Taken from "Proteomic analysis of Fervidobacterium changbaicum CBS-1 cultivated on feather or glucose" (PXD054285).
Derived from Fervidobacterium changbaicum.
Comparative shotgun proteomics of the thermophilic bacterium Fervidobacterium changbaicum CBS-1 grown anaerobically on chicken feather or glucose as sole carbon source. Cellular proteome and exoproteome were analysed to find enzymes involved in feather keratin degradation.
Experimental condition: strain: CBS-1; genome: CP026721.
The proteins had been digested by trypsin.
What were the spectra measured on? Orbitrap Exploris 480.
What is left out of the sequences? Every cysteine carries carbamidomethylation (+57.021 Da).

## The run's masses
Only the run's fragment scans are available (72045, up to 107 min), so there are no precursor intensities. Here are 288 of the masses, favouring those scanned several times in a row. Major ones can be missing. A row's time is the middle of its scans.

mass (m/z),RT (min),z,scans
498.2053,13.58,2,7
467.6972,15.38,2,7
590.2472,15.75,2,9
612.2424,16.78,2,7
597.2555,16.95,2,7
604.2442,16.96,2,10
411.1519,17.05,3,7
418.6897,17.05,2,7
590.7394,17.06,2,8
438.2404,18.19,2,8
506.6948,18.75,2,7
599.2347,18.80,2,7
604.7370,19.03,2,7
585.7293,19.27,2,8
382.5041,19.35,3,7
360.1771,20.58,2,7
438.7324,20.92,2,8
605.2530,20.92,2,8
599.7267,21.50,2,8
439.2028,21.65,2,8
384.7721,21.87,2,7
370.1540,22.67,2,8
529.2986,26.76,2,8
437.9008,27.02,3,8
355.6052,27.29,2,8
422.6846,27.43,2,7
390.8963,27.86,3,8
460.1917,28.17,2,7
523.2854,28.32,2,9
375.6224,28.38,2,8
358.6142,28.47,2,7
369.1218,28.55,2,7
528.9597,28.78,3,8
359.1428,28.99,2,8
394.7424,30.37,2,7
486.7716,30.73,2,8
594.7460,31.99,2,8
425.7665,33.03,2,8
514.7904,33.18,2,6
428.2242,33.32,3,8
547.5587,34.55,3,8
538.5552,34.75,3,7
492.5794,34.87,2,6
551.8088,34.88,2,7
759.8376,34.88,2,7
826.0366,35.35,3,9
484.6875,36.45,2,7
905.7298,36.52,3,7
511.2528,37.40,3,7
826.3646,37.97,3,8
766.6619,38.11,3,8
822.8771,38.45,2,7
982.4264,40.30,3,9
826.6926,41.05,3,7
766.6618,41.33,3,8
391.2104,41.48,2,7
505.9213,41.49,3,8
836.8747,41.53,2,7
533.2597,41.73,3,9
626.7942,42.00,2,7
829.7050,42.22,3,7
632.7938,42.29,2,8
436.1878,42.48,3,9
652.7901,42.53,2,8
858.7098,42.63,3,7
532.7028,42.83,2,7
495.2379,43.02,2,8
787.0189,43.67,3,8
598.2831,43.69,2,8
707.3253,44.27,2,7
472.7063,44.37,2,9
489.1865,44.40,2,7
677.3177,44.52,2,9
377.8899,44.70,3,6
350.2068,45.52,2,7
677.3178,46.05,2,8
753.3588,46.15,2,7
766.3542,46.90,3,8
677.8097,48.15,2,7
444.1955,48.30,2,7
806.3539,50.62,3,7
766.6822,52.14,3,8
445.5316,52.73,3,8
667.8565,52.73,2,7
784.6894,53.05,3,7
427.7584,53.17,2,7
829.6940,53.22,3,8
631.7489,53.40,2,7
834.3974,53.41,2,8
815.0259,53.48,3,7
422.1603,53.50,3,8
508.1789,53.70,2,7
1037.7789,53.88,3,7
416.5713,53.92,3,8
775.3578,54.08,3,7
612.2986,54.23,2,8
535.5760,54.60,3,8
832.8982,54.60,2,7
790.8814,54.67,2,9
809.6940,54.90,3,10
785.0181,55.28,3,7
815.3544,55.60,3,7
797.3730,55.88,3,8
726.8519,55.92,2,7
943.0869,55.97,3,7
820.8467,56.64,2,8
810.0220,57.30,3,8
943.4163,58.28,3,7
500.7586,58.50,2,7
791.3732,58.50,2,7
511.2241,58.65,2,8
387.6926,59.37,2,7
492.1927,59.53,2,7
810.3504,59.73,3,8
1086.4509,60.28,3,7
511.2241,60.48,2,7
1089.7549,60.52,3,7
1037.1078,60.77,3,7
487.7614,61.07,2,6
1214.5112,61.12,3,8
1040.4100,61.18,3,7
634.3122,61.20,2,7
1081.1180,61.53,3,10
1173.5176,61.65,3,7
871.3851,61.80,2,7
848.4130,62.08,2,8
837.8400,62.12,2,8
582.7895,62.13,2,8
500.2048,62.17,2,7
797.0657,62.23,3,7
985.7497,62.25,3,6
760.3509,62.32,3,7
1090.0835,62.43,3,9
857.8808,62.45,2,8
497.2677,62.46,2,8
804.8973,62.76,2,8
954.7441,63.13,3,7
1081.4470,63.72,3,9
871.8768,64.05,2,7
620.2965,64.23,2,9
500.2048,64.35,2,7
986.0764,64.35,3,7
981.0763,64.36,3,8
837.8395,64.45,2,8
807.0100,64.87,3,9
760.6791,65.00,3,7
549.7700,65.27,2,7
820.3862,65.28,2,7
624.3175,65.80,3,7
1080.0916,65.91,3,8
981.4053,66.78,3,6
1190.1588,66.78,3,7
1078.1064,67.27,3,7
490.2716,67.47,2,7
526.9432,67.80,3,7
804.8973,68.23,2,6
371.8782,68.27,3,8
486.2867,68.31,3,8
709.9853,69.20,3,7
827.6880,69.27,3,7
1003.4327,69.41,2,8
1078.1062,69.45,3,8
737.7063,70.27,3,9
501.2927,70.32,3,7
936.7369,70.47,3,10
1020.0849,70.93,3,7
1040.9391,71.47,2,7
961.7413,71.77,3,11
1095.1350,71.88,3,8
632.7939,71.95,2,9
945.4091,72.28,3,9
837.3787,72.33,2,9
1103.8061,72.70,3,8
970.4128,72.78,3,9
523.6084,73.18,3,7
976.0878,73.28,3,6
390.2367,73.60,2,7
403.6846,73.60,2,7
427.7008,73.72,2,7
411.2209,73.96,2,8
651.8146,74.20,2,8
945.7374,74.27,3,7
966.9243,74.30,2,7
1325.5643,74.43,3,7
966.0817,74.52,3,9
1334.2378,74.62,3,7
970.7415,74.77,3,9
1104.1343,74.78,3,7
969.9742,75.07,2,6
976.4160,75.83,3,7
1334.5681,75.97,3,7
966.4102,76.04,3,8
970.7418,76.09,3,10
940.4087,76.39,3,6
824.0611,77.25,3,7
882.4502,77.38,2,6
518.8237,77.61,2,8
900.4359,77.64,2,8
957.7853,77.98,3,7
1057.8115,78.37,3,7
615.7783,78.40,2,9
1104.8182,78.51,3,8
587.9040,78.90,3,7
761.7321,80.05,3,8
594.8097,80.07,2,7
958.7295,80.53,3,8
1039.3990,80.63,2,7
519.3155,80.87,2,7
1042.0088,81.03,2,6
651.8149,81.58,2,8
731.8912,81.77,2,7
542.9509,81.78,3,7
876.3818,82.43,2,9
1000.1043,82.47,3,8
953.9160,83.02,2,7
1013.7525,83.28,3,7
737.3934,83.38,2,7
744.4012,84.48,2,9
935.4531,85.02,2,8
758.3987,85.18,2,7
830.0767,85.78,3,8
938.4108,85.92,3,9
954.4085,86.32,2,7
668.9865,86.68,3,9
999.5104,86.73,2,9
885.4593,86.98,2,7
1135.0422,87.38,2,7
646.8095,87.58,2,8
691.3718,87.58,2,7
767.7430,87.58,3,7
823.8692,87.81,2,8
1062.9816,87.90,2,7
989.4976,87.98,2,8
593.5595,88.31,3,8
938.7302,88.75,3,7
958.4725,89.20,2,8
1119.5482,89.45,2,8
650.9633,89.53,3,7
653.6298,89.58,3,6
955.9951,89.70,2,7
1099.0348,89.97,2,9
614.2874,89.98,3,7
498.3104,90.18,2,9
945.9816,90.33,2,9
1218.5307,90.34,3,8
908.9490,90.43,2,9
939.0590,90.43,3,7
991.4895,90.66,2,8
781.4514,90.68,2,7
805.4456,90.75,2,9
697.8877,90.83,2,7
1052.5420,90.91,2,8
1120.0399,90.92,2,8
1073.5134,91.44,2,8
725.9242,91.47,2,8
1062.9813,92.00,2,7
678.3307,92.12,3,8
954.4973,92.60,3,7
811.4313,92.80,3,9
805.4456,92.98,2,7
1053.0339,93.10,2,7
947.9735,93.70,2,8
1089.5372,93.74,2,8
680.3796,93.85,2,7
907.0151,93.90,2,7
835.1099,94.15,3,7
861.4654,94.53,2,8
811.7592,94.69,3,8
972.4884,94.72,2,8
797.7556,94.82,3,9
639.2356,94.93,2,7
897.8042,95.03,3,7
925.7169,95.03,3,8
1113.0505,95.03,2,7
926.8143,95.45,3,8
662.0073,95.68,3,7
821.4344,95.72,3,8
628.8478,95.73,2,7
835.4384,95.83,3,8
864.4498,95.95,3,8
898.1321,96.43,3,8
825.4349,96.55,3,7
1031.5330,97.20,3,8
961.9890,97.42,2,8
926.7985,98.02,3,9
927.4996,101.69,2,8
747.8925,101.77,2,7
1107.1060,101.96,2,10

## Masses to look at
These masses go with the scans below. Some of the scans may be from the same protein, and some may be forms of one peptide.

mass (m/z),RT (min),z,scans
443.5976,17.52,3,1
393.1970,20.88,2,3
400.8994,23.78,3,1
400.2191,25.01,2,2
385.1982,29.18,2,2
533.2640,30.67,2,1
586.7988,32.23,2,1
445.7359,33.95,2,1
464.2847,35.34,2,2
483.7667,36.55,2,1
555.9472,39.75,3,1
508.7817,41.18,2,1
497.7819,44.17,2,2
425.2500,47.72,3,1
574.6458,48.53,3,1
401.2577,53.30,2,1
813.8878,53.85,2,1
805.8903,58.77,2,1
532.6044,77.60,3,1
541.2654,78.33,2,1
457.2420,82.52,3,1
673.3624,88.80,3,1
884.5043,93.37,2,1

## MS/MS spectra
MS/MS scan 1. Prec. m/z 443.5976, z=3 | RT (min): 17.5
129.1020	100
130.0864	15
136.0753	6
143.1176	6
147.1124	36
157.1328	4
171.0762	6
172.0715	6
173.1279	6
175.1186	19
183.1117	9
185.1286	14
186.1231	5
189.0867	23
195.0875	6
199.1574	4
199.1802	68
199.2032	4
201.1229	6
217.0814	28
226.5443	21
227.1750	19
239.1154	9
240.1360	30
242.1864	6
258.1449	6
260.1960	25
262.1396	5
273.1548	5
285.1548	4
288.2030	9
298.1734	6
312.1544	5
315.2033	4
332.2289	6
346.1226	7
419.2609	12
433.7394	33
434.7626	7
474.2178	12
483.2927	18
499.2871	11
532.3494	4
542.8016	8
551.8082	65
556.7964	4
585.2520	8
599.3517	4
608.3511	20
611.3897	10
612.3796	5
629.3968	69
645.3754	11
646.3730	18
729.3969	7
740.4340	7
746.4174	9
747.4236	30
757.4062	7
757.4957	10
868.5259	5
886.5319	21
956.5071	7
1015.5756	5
Annotation: [(147.11, "y1"), (332.23, "y3"), (419.26, "y4"), (532.35, "y5"), (629.40, "y6"), (315.20, "y6^2"), (757.50, "y7"), (886.53, "y8"), (1015.58, "y9"), (551.81, "y10^2"), (608.35, "y11^2"), (227.18, "b2"), (499.29, "b9^2"), (129.10, "y1-H2O"), (130.09, "y1-NH3"), (611.39, "y6-H2O"), (868.53, "y8-H2O"), (434.76, "y8-H2O^2"), (542.80, "y10-H2O^2"), (599.35, "y11-H2O^2"), (199.18, "a2"), (173.13, "internal-LS-CO"), (183.11, "internal-LS-H2O"), (186.12, "internal-GK"), (189.09, "internal-SE-CO"), (201.12, "internal-LS"), (217.08, "internal-SE"), (240.14, "internal-EK-H2O"), (258.14, "internal-EK"), (273.15, "internal-SGK"), (298.17, "internal-PLS"), (346.12, "internal-SEE"), (474.22, "internal-SEEK"), (483.29, "internal-PLSGK")]
Best hit: ILSEEKPLSGKK - secure
Source protein: Coenzyme A biosynthesis bifunctional protein CoaBC (coaBC, A0AAE5XBG9)

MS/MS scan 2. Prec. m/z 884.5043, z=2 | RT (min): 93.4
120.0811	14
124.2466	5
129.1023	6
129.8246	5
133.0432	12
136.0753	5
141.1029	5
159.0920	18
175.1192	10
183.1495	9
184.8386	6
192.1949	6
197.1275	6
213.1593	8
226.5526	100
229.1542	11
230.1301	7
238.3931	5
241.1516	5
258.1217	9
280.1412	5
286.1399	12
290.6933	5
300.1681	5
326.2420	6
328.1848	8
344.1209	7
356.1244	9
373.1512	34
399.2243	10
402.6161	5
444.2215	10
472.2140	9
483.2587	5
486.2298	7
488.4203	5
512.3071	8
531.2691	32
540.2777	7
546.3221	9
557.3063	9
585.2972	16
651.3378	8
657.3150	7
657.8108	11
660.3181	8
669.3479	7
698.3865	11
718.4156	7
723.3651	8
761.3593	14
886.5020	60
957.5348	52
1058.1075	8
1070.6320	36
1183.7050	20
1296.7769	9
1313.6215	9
Annotation: [(546.32, "y5"), (718.42, "y7"), (886.50, "y9"), (957.53, "y10"), (1070.63, "y11"), (1183.71, "y12"), (1296.78, "y13"), (258.12, "b2"), (373.15, "b3"), (472.21, "b4"), (585.30, "b5"), (698.39, "b6"), (129.10, "y1-H2O"), (230.13, "a2"), (444.22, "a4"), (557.31, "a5"), (286.14, "internal-ADV"), (326.24, "internal-VLL"), (328.18, "internal-DVL"), (399.22, "internal-ADVL"), (159.09, "W immonium")]
Best hit: WADVLLIAPATANTIAK - secure
Source protein: Coenzyme A biosynthesis bifunctional protein CoaBC (coaBC, A0AAE5XBG9)

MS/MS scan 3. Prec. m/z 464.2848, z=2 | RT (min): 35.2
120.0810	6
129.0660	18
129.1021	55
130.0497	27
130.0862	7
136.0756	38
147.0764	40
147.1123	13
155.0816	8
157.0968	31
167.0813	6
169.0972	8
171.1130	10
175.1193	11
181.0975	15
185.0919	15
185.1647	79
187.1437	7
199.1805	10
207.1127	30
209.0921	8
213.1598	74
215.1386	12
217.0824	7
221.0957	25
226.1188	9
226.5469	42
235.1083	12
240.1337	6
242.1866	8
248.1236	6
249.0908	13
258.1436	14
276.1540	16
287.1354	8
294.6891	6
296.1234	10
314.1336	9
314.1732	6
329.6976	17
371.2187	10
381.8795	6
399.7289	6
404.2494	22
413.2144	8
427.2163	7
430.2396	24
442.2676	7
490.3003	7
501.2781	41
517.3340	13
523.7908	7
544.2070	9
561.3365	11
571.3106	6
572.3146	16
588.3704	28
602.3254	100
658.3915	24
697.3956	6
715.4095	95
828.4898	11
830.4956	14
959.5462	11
Annotation: [(175.12, "y1"), (430.24, "y4"), (501.28, "y5"), (602.33, "y6"), (715.41, "y7"), (828.49, "y8"), (213.16, "b2"), (413.21, "y4-NH3"), (207.11, "y4-NH3^2"), (697.40, "y7-H2O"), (185.16, "a2"), (226.12, "internal-AGP")]
Best hit: VLITAGPTR - secure
Source protein: Coenzyme A biosynthesis bifunctional protein CoaBC (coaBC, A0AAE5XBG9)
Likely interfering peptide: M(+15.99)TPSELEALKEK (3+, m/z 464.57): y1 147.11, b2 249.09, y2 276.15, y3 404.25, y4 517.33, y5 588.37, y7 830.50, y8 959.55

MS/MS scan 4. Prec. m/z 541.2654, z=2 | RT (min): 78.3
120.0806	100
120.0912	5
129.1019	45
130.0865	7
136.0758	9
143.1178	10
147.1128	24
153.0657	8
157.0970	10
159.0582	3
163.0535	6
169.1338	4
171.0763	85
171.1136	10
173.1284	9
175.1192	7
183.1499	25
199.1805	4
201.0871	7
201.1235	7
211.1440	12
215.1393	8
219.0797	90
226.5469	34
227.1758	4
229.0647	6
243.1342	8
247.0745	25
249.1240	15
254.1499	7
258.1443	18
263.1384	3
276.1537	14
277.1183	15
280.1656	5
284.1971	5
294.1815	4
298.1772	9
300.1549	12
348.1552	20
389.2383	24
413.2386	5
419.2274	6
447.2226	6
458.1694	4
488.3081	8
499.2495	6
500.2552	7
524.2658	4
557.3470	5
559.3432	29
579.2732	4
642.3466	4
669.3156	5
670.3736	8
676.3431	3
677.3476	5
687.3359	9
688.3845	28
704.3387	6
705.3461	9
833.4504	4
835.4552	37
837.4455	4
Annotation: [(147.11, "y1"), (276.15, "y2"), (389.24, "y3"), (488.31, "y4"), (559.34, "y5"), (688.38, "y6"), (835.46, "y7"), (247.07, "b2"), (129.10, "y1-H2O"), (130.09, "y1-NH3"), (258.14, "y2-H2O"), (670.37, "y6-H2O"), (229.06, "b2-H2O"), (219.08, "a2"), (143.12, "internal-AV-CO"), (171.11, "internal-AV"), (201.09, "internal-EA"), (215.14, "internal-LE-CO"), (243.13, "internal-LE"), (249.12, "internal-FE-CO"), (277.12, "internal-FE"), (284.20, "internal-AVL"), (300.15, "internal-EAV"), (348.16, "internal-FEA"), (413.24, "internal-EAVL"), (447.22, "internal-FEAV"), (120.08, "F immonium")]
Best hit: DMFEAVLEK - secure
Source protein: Coenzyme A biosynthesis bifunctional protein CoaBC (coaBC, A0AAE5XBG9)

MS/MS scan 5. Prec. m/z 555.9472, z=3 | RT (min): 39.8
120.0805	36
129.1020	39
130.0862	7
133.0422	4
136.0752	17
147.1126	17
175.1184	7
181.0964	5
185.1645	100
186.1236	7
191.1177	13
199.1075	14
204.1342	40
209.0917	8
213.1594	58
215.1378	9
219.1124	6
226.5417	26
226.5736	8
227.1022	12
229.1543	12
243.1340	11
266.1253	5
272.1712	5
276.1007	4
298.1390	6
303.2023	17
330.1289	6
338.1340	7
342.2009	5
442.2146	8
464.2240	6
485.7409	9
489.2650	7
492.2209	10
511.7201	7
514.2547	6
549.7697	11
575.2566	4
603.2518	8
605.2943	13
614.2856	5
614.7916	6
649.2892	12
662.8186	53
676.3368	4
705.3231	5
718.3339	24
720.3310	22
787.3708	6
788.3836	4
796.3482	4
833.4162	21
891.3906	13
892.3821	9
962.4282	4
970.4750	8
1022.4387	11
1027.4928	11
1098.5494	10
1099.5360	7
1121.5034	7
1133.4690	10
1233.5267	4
Annotation: [(147.11, "y1"), (204.13, "y2"), (303.20, "y3"), (489.27, "y5"), (649.29, "y6"), (720.33, "y7"), (970.48, "y9"), (485.74, "y9^2"), (1027.49, "y10"), (514.25, "y10^2"), (549.77, "y11^2"), (614.29, "y12^2"), (662.82, "y13^2"), (442.21, "y13^3"), (213.16, "b2"), (342.20, "b3"), (833.42, "b8"), (129.10, "y1-H2O"), (130.09, "y1-NH3"), (186.12, "y2-H2O"), (718.33, "y14-H2O^2"), (185.16, "a2"), (199.11, "internal-EP-CO"), (209.09, "internal-EP-H2O"), (215.14, "internal-LE-CO"), (227.10, "internal-EP"), (243.13, "internal-LE"), (266.13, "internal-AGH"), (298.14, "internal-PEA"), (492.22, "internal-PEAGH"), (133.04, "C(cam) immonium"), (614.79, "y12^2 M+1")]
Best hit: VLEPEAGHLACGEVGK - secure
Source protein: Coenzyme A biosynthesis bifunctional protein CoaBC (coaBC, A0AAE5XBG9)

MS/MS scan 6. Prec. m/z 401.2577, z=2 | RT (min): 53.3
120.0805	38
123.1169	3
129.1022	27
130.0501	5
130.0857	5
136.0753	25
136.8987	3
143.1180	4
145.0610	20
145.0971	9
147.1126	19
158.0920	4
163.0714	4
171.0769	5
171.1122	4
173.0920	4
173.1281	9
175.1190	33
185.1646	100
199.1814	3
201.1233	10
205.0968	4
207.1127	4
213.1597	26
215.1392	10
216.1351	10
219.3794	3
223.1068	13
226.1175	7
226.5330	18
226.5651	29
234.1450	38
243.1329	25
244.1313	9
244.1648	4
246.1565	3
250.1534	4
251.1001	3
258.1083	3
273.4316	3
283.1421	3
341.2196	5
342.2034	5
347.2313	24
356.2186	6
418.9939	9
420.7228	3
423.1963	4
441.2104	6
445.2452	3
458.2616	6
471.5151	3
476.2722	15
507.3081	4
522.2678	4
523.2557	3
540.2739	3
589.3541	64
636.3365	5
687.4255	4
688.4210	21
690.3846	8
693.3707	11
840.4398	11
Annotation: [(147.11, "y1"), (234.15, "y2"), (347.23, "y3"), (476.27, "y4"), (589.35, "y5"), (688.42, "y6"), (213.16, "b2"), (129.10, "y1-H2O"), (130.09, "y1-NH3"), (216.14, "y2-H2O"), (458.26, "y4-H2O"), (185.16, "a2"), (173.13, "internal-LS-CO"), (201.12, "internal-LS"), (215.14, "internal-LE-CO"), (243.13, "internal-LE"), (342.20, "internal-VLE"), (356.22, "internal-LEL")]
Best hit: LVLELSK - favoured; alternatively LVIELSK - outside chance
The sequence fits with Ile and with Leu.
Source protein: Coenzyme A biosynthesis bifunctional protein CoaBC (coaBC, A0AAE5XBG9)

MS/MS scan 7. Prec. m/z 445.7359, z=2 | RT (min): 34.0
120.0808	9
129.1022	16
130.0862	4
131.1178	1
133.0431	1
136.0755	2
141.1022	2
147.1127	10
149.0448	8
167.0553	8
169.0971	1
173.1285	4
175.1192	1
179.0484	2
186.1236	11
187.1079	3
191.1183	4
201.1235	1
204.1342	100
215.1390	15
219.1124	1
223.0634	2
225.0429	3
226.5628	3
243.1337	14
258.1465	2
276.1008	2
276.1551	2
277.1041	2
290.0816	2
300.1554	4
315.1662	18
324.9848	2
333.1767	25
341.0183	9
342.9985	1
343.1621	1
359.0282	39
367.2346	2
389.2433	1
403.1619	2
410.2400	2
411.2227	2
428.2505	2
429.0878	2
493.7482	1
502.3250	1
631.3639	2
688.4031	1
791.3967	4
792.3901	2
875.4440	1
Annotation: [(147.11, "y1"), (276.16, "y2"), (389.24, "y3"), (502.33, "y4"), (631.36, "y5"), (791.40, "y6"), (129.10, "y1-H2O"), (130.09, "y1-NH3"), (258.15, "y2-H2O"), (133.04, "C(cam) immonium")]
Best hit: VCELLEK - probable
Source protein: Coenzyme A biosynthesis bifunctional protein CoaBC (coaBC, A0AAE5XBG9)

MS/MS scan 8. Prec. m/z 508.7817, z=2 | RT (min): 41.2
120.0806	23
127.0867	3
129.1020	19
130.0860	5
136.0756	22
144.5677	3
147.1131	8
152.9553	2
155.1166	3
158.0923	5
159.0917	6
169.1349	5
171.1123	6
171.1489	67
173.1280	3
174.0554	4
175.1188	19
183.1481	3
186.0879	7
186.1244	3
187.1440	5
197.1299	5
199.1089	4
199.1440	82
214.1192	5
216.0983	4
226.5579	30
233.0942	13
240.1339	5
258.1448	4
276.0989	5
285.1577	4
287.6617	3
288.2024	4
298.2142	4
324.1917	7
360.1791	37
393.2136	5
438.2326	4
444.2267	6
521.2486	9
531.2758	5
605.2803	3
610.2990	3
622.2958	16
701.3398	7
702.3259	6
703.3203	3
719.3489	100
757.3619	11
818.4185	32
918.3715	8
Annotation: [(175.12, "y1"), (521.25, "y4"), (622.30, "y5"), (719.35, "y6"), (360.18, "y6^2"), (818.42, "y7"), (199.14, "b2"), (298.21, "b3"), (158.09, "y1-NH3"), (701.34, "y6-H2O"), (702.33, "y6-NH3"), (171.15, "a2"), (169.13, "internal-VP-CO"), (171.11, "internal-PT-CO"), (197.13, "internal-VP"), (199.11, "internal-PT"), (216.10, "internal-NT"), (233.09, "internal-TM")]
Best hit: VVVPTMNTR - probable
Source protein: Coenzyme A biosynthesis bifunctional protein CoaBC (coaBC, A0AAE5XBG9)

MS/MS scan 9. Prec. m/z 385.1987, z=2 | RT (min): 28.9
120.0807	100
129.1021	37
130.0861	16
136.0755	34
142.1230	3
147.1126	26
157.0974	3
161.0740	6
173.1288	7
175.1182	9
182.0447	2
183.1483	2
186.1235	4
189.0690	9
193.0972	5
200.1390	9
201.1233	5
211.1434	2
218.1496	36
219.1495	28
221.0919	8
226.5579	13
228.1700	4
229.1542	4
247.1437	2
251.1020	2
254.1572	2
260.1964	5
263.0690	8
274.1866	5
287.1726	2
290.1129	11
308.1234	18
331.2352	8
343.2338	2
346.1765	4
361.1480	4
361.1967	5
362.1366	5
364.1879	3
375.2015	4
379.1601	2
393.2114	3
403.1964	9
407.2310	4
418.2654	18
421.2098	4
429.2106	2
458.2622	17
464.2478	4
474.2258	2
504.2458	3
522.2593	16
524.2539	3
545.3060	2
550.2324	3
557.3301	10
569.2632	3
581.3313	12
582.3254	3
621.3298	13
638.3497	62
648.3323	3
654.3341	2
Annotation: [(147.11, "y1"), (218.15, "y2"), (331.24, "y3"), (418.27, "y4"), (581.33, "y5"), (638.35, "y6"), (189.07, "b2"), (129.10, "y1-H2O"), (130.09, "y1-NH3"), (200.14, "y2-H2O"), (201.12, "y2-NH3"), (621.33, "y6-NH3"), (161.07, "a2"), (290.11, "internal-GYS-H2O"), (308.12, "internal-GYS"), (346.18, "internal-YSI-H2O"), (364.19, "internal-YSI"), (421.21, "internal-GYSI"), (136.08, "Y immonium")]
Best hit: MGYSIAK - secure
Source protein: Coenzyme A biosynthesis bifunctional protein CoaBC (coaBC, A0AAE5XBG9)

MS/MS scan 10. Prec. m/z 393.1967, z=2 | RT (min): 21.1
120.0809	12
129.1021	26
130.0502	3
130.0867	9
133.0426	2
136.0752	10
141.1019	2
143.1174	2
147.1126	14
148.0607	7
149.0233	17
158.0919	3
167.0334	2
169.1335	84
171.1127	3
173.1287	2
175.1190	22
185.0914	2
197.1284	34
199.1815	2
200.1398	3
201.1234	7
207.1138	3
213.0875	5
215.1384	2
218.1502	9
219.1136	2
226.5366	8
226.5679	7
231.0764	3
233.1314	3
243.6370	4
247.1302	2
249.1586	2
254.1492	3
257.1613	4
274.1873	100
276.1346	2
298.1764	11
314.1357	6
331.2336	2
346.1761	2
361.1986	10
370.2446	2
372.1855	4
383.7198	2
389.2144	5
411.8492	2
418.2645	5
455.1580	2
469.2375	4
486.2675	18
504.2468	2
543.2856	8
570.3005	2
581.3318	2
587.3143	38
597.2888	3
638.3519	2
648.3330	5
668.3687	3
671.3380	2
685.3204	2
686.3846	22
Relative to scan 9, the neutral mass is about 16.00 Da heavier. The peaks in common include scan 9's y1, y2, y3, y4, y5 and y6.
Annotation: [(147.11, "y1"), (218.15, "y2"), (331.23, "y3"), (418.26, "y4"), (581.33, "y5"), (638.35, "y6"), (455.16, "b4"), (129.10, "y1-H2O"), (130.09, "y1-NH3"), (200.14, "y2-H2O"), (201.12, "y2-NH3"), (504.25, "b5-CH4SO"), (361.20, "parent-CH4SO^2"), (136.08, "Y immonium")]
Best hit: M(+15.99)GYSIAK - probable
Source protein: Coenzyme A biosynthesis bifunctional protein CoaBC (coaBC, A0AAE5XBG9)

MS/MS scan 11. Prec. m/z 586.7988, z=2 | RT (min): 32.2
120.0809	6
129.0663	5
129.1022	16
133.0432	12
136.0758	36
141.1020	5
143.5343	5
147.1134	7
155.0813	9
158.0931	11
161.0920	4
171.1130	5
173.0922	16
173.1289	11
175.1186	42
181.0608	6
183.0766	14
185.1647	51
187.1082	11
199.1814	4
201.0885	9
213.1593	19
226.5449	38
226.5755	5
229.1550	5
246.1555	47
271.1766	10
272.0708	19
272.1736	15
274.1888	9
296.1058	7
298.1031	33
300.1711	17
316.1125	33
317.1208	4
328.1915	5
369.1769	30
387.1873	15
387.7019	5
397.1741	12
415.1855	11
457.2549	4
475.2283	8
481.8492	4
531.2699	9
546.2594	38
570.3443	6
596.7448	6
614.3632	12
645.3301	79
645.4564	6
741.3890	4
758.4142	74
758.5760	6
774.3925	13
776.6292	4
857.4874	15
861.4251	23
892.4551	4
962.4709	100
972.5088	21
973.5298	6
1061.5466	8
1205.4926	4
Annotation: [(175.12, "y1"), (246.16, "y2"), (475.23, "y4"), (546.26, "y5"), (645.33, "y6"), (758.41, "y7"), (857.49, "y8"), (972.51, "y9"), (201.09, "b2"), (316.11, "b3"), (415.19, "b4"), (158.09, "y1-NH3"), (741.39, "y7-NH3"), (183.08, "b2-H2O"), (298.10, "b3-H2O"), (397.17, "b4-H2O"), (173.09, "a2"), (387.19, "a4"), (171.11, "internal-VA"), (185.16, "internal-VI-CO"), (213.16, "internal-VI")]
Best hit: EADVIVANDAR - secure
Source protein: Coenzyme A biosynthesis bifunctional protein CoaBC (coaBC, A0AAE5XBG9)

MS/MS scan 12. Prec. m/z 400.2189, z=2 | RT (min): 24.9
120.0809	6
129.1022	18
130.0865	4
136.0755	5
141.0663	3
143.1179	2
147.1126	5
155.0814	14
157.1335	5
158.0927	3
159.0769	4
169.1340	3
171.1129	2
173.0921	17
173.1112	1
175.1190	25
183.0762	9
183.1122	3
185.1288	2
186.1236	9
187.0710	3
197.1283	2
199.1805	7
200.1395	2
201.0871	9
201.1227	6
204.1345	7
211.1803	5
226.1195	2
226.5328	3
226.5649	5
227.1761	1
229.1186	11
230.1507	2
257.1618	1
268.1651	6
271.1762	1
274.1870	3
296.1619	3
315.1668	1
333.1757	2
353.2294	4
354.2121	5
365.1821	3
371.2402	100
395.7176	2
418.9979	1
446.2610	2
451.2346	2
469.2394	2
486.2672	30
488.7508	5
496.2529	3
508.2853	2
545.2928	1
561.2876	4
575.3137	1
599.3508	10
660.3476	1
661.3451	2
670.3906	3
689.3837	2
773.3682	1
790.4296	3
Annotation: [(175.12, "y1"), (274.19, "y2"), (371.24, "y3"), (486.27, "y4"), (599.35, "y5"), (670.39, "y6"), (201.09, "b2"), (158.09, "y1-NH3"), (257.16, "y2-NH3"), (353.23, "y3-H2O"), (354.21, "y3-NH3"), (469.24, "y4-NH3"), (183.08, "b2-H2O"), (296.16, "b3-H2O"), (173.09, "a2"), (157.13, "internal-AI-CO"), (169.13, "internal-PV-CO"), (185.13, "internal-AI"), (197.13, "internal-PV"), (201.12, "internal-ID-CO"), (229.12, "internal-ID")]
Best hit: EAIDPVR - secure
Source protein: Coenzyme A biosynthesis bifunctional protein CoaBC (coaBC, A0AAE5XBG9)

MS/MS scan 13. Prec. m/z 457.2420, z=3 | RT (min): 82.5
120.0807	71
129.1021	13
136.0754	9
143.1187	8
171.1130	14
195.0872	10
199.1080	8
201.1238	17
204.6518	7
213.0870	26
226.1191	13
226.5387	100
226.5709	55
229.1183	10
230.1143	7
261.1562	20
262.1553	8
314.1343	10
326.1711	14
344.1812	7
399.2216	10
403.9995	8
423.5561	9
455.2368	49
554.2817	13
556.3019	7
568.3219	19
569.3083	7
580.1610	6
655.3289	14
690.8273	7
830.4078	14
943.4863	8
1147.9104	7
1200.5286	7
Annotation: [(261.16, "y2"), (455.24, "y4"), (568.32, "y5"), (830.41, "y7"), (423.56, "y11^3"), (199.11, "b2"), (314.13, "b3"), (655.33, "b6"), (129.10, "y1-H2O"), (171.11, "a2"), (326.17, "internal-PDI"), (554.28, "internal-PDILD"), (120.08, "F immonium")]
Best hit: TPDILDFLGHNK - secure
Source protein: Coenzyme A biosynthesis bifunctional protein CoaBC (coaBC, A0AAE5XBG9)

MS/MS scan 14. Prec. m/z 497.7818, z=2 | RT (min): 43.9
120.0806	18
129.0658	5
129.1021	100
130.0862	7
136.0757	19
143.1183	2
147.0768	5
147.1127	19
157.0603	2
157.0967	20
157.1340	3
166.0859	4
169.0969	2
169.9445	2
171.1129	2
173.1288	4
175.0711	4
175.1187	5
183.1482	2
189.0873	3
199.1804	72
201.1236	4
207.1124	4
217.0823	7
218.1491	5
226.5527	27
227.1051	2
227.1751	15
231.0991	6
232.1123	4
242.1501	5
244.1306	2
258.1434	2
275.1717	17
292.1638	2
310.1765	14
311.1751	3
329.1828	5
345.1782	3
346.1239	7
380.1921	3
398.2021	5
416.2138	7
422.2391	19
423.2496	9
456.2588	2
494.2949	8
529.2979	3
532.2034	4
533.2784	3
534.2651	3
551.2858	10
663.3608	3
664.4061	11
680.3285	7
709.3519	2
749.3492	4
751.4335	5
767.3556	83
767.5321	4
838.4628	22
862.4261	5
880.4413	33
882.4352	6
Annotation: [(147.11, "y1"), (310.18, "y2"), (494.29, "y4"), (664.41, "y6"), (751.43, "y7"), (838.46, "y8"), (157.10, "b2"), (244.13, "b3"), (130.09, "y1-NH3"), (292.16, "y2-H2O"), (129.10, "a2"), (242.15, "internal-GIA"), (258.14, "internal-SGI"), (329.18, "internal-SGIA"), (345.18, "internal-SSGI"), (136.08, "Y immonium")]
Best hit: GVSSGIAIYK - secure
Source protein: Coenzyme A biosynthesis bifunctional protein CoaBC (coaBC, A0AAE5XBG9)

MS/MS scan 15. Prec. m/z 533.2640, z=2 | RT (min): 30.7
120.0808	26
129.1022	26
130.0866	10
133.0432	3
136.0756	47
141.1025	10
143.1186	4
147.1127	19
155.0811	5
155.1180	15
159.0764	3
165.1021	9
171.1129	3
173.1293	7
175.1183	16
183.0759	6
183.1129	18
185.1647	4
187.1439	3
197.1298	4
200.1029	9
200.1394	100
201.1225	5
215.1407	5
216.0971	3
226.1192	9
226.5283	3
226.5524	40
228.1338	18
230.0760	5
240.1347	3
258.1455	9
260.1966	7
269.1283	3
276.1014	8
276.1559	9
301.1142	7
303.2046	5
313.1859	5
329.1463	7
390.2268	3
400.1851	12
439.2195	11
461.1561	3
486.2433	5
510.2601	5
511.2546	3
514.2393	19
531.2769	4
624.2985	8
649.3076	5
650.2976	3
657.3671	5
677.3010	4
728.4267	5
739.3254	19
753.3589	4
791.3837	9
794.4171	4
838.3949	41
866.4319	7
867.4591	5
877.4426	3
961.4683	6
Annotation: [(147.11, "y1"), (276.16, "y2"), (439.22, "y3"), (510.26, "y4"), (624.30, "y5"), (739.33, "y6"), (838.39, "y7"), (228.13, "b2"), (129.10, "y1-H2O"), (130.09, "y1-NH3"), (258.15, "y2-H2O"), (200.14, "a2"), (230.08, "internal-DN"), (301.11, "internal-DNA"), (329.15, "internal-VDN"), (400.19, "internal-VDNA"), (136.08, "Y immonium")]
Best hit: NIVDNAYEK - secure
Source protein: Coenzyme A biosynthesis bifunctional protein CoaBC (coaBC, A0AAE5XBG9)

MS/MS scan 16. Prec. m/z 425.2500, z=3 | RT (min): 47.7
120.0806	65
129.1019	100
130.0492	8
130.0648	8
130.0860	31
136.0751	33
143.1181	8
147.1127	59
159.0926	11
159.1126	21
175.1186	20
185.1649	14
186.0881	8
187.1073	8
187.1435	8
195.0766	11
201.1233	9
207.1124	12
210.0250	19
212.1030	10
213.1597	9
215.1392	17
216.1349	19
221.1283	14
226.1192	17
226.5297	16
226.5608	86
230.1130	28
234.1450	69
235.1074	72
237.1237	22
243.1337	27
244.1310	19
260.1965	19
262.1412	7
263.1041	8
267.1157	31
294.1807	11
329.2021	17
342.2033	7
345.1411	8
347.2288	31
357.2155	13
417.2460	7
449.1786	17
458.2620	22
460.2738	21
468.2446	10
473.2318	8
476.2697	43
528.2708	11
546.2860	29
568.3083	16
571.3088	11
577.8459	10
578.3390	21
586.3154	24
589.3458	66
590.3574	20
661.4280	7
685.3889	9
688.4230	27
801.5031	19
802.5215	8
Annotation: [(147.11, "y1"), (234.15, "y2"), (347.23, "y3"), (476.27, "y4"), (589.35, "y5"), (688.42, "y6"), (801.50, "y7"), (230.11, "b2"), (345.14, "b3"), (473.23, "b4"), (237.12, "b4^2"), (586.32, "b5"), (685.39, "b6"), (129.10, "y1-H2O"), (130.09, "y1-NH3"), (216.13, "y2-H2O"), (458.26, "y4-H2O"), (577.85, "y10-H2O^2"), (578.34, "y10-NH3^2"), (212.10, "b2-H2O"), (568.31, "b5-H2O"), (342.20, "internal-VLE"), (357.22, "internal-DKL")]
Best hit: TQDKLVLELSK - secure
Source protein: Coenzyme A biosynthesis bifunctional protein CoaBC (coaBC, A0AAE5XBG9)

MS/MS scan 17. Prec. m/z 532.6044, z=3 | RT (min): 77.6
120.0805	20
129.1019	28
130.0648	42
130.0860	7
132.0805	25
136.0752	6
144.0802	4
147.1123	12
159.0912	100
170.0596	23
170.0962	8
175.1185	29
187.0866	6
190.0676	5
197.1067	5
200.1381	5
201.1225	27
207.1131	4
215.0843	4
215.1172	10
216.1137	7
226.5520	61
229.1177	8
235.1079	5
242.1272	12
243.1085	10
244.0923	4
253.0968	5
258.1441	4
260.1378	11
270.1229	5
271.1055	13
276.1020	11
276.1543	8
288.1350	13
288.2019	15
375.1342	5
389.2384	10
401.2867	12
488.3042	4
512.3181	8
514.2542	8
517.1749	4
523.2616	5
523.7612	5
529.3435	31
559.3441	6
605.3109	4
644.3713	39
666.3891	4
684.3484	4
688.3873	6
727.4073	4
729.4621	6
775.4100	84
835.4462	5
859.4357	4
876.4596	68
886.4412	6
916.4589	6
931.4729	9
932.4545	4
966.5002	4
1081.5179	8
Relative to scan 4, the neutral mass is about 514.28 Da heavier. Recurring here: scan 4's y1, y2, y3, y4, y5, y6 and y7.
Annotation: [(147.11, "y1"), (276.15, "y2"), (389.24, "y3"), (488.30, "y4"), (559.34, "y5"), (688.39, "y6"), (835.45, "y7"), (966.50, "y8"), (1081.52, "y9"), (605.31, "y10^2"), (684.35, "y12^2"), (229.12, "b2"), (258.14, "b5^2"), (129.10, "y1-H2O"), (130.09, "y1-NH3"), (201.12, "a2"), (120.08, "F immonium")]
Best hit: VESAKDMFEAVLEK - secure
Source protein: Coenzyme A biosynthesis bifunctional protein CoaBC (coaBC, A0AAE5XBG9)

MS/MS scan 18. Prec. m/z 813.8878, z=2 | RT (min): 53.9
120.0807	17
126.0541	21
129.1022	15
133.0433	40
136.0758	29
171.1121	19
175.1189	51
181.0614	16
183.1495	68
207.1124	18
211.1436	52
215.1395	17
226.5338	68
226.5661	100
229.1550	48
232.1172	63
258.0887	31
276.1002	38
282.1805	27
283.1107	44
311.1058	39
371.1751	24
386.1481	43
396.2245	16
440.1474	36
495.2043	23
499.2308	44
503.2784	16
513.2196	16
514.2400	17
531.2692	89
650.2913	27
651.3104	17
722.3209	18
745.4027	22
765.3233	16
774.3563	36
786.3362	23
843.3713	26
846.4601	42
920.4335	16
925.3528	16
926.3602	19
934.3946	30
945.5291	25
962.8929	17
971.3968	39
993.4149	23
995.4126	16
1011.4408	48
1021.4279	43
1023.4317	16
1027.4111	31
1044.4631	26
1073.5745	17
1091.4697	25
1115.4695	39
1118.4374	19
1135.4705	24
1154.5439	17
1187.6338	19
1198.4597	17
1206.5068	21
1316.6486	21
Annotation: [(503.28, "y4"), (745.40, "y6"), (846.46, "y7"), (945.53, "y8"), (1073.57, "y9"), (1187.63, "y10"), (1316.65, "y11"), (311.11, "b2"), (440.15, "b3"), (129.10, "y1-H2O"), (283.11, "a2"), (136.08, "Y immonium")]
Best hit: M(+15.99)YENQVTLENIEK - secure
Source protein: Coenzyme A biosynthesis bifunctional protein CoaBC (coaBC, A0AAE5XBG9)

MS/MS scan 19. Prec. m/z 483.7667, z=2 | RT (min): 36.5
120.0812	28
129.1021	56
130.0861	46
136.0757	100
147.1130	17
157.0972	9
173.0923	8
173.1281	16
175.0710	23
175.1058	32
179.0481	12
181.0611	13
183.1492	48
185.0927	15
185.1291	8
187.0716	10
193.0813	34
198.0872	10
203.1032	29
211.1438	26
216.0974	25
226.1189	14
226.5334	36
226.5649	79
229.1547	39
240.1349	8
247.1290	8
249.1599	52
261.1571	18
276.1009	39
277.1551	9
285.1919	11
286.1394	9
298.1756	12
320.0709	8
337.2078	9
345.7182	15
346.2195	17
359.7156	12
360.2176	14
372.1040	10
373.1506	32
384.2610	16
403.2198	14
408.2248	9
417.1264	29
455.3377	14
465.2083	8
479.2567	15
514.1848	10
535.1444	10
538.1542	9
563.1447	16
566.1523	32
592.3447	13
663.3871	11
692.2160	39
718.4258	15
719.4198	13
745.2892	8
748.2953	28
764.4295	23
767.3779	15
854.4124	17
Annotation: [(147.11, "y1"), (261.16, "y2"), (408.22, "y3"), (479.26, "y4"), (240.13, "y4^2"), (592.34, "y5"), (663.39, "y6"), (764.43, "y7"), (203.10, "b2"), (129.10, "y1-H2O"), (130.09, "y1-NH3"), (185.09, "b2-H2O"), (286.14, "b3-H2O"), (175.11, "a2"), (120.08, "F immonium")]
Best hit: TTTALAFNK - secure
Source protein: Coenzyme A biosynthesis bifunctional protein CoaBC (coaBC, A0AAE5XBG9)

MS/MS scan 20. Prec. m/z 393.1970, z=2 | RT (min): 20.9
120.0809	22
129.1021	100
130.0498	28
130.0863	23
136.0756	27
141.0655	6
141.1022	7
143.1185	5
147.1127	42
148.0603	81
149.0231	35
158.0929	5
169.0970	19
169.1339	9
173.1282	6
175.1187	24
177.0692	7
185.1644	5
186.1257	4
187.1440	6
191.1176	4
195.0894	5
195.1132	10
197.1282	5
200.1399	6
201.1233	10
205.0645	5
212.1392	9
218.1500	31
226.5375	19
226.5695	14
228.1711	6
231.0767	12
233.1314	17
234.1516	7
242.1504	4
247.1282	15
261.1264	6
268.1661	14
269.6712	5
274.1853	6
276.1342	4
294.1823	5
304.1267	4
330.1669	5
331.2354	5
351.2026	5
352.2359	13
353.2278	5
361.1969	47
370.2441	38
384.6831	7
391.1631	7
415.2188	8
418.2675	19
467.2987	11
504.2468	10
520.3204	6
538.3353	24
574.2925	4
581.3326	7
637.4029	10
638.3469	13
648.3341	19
The same precursor as scan 10 and at about the same time. Shared peaks include scan 10's y1, y2, y3, y4, y5 and y6.
Annotation: [(147.11, "y1"), (218.15, "y2"), (331.24, "y3"), (418.27, "y4"), (581.33, "y5"), (638.35, "y6"), (205.06, "b2"), (129.10, "y1-H2O"), (130.09, "y1-NH3"), (200.14, "y2-H2O"), (201.12, "y2-NH3"), (141.07, "b2-CH4SO"), (391.16, "b4-CH4SO"), (504.25, "b5-CH4SO"), (177.07, "a2"), (361.20, "parent-CH4SO^2"), (384.68, "parent-NH3^2"), (136.08, "Y immonium")]
Best hit: M(+15.99)GYSIAK - secure
Source protein: Coenzyme A biosynthesis bifunctional protein CoaBC (coaBC, A0AAE5XBG9)

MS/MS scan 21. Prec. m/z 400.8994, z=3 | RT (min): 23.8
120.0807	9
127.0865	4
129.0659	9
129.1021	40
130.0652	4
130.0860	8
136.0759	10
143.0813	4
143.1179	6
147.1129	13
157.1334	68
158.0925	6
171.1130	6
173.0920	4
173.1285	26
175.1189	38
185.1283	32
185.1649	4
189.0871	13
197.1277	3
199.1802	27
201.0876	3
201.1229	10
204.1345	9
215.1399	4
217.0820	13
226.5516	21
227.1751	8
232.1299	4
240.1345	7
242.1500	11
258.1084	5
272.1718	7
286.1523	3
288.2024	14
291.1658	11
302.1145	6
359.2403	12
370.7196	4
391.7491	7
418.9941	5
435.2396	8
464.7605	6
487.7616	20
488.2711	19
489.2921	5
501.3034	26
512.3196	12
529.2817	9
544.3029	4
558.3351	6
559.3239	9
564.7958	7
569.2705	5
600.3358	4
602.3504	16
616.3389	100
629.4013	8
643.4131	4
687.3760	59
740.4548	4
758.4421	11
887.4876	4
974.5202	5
Compared with scan 1, this peptide measures about 128.09 Da lighter. The peaks in common include scan 1's b2 and y1. Moved by the same mass: that scan's y3 to 204.13 (y2 here), y4 to 291.17 (y3 here), y6 to 501.30 (y5 here), y7 to 629.40 (y6 here), y8 to 758.44 (y7 here).
Annotation: [(147.11, "y1"), (204.13, "y2"), (291.17, "y3"), (501.30, "y5"), (629.40, "y6"), (758.44, "y7"), (887.49, "y8"), (974.52, "y9"), (487.76, "y9^2"), (544.30, "y10^2"), (227.18, "b2"), (129.10, "y1-H2O"), (130.09, "y1-NH3"), (242.15, "y5-H2O^2"), (370.72, "y7-H2O^2"), (435.24, "y8-H2O^2"), (199.18, "a2")]
Best hit: ILSEEKPLSGK - secure
Source protein: Coenzyme A biosynthesis bifunctional protein CoaBC (coaBC, A0AAE5XBG9)
Likely interfering peptide: LAGAEIAR (2+, m/z 400.74): y1 175.12, b2 185.13, y3 359.24, y5 559.32, y6 616.34, y7 687.38

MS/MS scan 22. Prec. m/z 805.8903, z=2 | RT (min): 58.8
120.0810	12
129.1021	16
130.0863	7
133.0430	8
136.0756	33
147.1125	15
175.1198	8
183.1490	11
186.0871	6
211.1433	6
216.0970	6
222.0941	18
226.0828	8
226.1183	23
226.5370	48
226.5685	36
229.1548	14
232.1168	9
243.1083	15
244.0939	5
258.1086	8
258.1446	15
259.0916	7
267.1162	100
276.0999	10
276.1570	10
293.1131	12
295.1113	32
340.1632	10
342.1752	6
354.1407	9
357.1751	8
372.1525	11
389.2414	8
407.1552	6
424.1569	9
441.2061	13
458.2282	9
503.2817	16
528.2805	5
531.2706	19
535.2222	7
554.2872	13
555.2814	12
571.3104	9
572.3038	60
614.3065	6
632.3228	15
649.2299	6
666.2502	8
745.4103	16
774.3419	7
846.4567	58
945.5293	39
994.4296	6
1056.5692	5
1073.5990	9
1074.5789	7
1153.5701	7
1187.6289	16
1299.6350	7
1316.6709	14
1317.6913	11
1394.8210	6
Relative to scan 18, the neutral mass is about 15.99 Da lighter. Recurring here: that scan's y4, y6, y7, y8, y10 and y11. Shifted by that mass: that scan's b2 to 295.11, b3 to 424.16.
Annotation: [(147.11, "y1"), (276.16, "y2"), (389.24, "y3"), (503.28, "y4"), (632.32, "y5"), (745.41, "y6"), (846.46, "y7"), (945.53, "y8"), (1073.60, "y9"), (1187.63, "y10"), (1316.67, "y11"), (295.11, "b2"), (424.16, "b3"), (666.25, "b5"), (129.10, "y1-H2O"), (130.09, "y1-NH3"), (258.14, "y2-H2O"), (614.31, "y5-H2O"), (1056.57, "y9-NH3"), (528.28, "y9-H2O^2"), (1299.64, "y11-NH3"), (649.23, "b5-NH3"), (267.12, "a2"), (216.10, "internal-EN-CO"), (226.08, "internal-EN-H2O"), (243.11, "internal-NQ"), (244.09, "internal-EN"), (293.11, "internal-YE"), (342.18, "internal-NQV"), (354.14, "internal-ENQ-H2O"), (357.18, "internal-LEN"), (372.15, "internal-ENQ"), (407.16, "internal-YEN"), (458.23, "internal-TLEN"), (136.08, "Y immonium")]
Best hit: MYENQVTLENIEK - secure
Source protein: Coenzyme A biosynthesis bifunctional protein CoaBC (coaBC, A0AAE5XBG9)

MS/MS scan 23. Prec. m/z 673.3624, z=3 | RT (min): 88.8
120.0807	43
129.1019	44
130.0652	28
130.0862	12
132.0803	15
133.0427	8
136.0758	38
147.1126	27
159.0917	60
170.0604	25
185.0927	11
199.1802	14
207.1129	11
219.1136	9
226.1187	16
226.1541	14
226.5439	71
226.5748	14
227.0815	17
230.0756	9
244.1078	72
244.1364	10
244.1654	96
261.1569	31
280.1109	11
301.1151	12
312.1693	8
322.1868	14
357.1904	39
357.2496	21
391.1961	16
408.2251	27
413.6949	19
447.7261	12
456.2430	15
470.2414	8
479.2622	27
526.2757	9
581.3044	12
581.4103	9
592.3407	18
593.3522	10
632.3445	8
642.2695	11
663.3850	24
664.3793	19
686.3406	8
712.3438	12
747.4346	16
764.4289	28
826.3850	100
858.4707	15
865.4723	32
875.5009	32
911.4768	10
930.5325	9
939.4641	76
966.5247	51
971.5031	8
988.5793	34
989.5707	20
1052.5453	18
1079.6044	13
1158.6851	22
Compared with scan 19, this peptide measures about 1051.55 Da heavier. Recurring here: scan 19's y1, y2, y3, y4, y5, y6 and y7.
Annotation: [(147.11, "y1"), (261.16, "y2"), (408.23, "y3"), (479.26, "y4"), (592.34, "y5"), (663.39, "y6"), (764.43, "y7"), (865.47, "y8"), (966.52, "y9"), (1079.60, "y10"), (322.19, "b3"), (526.28, "b5"), (712.34, "b7"), (826.39, "b8"), (413.69, "b8^2"), (939.46, "b9"), (470.24, "b9^2"), (1052.55, "b10"), (129.10, "y1-H2O"), (130.09, "y1-NH3"), (391.20, "y3-NH3"), (911.48, "a9"), (301.12, "internal-ADN"), (456.24, "internal-DNLL"), (120.08, "F immonium")]
Best hit: LAHGFADNLLTTTALAFNK - secure
Source protein: Coenzyme A biosynthesis bifunctional protein CoaBC (coaBC, A0AAE5XBG9)

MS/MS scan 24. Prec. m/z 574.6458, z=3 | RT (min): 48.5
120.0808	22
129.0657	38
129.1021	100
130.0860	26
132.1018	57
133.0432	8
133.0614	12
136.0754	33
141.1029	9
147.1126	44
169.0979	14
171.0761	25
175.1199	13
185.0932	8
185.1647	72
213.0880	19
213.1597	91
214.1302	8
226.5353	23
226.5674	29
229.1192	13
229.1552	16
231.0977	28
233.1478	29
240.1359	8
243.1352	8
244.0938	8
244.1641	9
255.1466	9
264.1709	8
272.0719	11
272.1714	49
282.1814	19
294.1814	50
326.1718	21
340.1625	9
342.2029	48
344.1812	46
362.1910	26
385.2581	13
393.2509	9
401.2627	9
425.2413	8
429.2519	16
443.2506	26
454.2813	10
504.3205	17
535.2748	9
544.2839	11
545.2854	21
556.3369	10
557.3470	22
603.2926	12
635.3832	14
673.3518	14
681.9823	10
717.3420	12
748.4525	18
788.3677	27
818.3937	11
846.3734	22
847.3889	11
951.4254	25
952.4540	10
Annotation: [(147.11, "y1"), (393.25, "y3"), (635.38, "y5"), (748.45, "y6"), (214.13, "b2"), (603.29, "b5"), (717.34, "b6"), (846.37, "b7"), (544.28, "b9^2"), (129.10, "y1-H2O"), (130.09, "y1-NH3"), (229.16, "y2-NH3"), (535.27, "b9-H2O^2"), (120.08, "F immonium"), (136.08, "Y immonium")]
Best hit: GRYPENEKIIEFVK - secure
Source protein: Coenzyme A biosynthesis bifunctional protein CoaBC (coaBC, A0AAE5XBG9)

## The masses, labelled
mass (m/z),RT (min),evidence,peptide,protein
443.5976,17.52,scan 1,ILSEEKPLSGKK,coaBC
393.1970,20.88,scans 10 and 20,M(+15.99)GYSIAK,coaBC
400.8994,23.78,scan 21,ILSEEKPLSGK,coaBC
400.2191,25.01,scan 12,EAIDPVR,coaBC
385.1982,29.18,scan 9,MGYSIAK,coaBC
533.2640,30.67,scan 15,NIVDNAYEK,coaBC
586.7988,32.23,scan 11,EADVIVANDAR,coaBC
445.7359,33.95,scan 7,VCELLEK,coaBC
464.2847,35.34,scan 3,VLITAGPTR,coaBC
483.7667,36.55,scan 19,TTTALAFNK,coaBC
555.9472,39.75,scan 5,VLEPEAGHLACGEVGK,coaBC
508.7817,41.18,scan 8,VVVPTMNTR,coaBC
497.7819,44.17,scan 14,GVSSGIAIYK,coaBC
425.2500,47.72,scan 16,TQDKLVLELSK,coaBC
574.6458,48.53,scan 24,GRYPENEKIIEFVK,coaBC
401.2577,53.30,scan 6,LVLELSK (I or L uncertain),coaBC
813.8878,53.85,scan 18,M(+15.99)YENQVTLENIEK,coaBC
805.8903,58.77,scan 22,MYENQVTLENIEK,coaBC
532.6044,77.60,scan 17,VESAKDMFEAVLEK,coaBC
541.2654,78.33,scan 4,DMFEAVLEK,coaBC
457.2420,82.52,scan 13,TPDILDFLGHNK,coaBC
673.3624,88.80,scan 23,LAHGFADNLLTTTALAFNK,coaBC
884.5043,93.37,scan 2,WADVLLIAPATANTIAK,coaBC

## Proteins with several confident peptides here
- Scans 1, 2, 3, 4, 5, 6, 7, 8, 9, 10, 11, 12, 13, 14, 15, 16, 17, 18, 19, 20, 21, 22, 23 and 24: 21 peptides of Coenzyme A biosynthesis bifunctional protein CoaBC (coaBC, A0AAE5XBG9). These scans cover residues 6-15, 75-110, 114-135, 143-200, 210-216, 246-259, 288-310, 325-333, 338-348 and 385-391 of its 391 residues.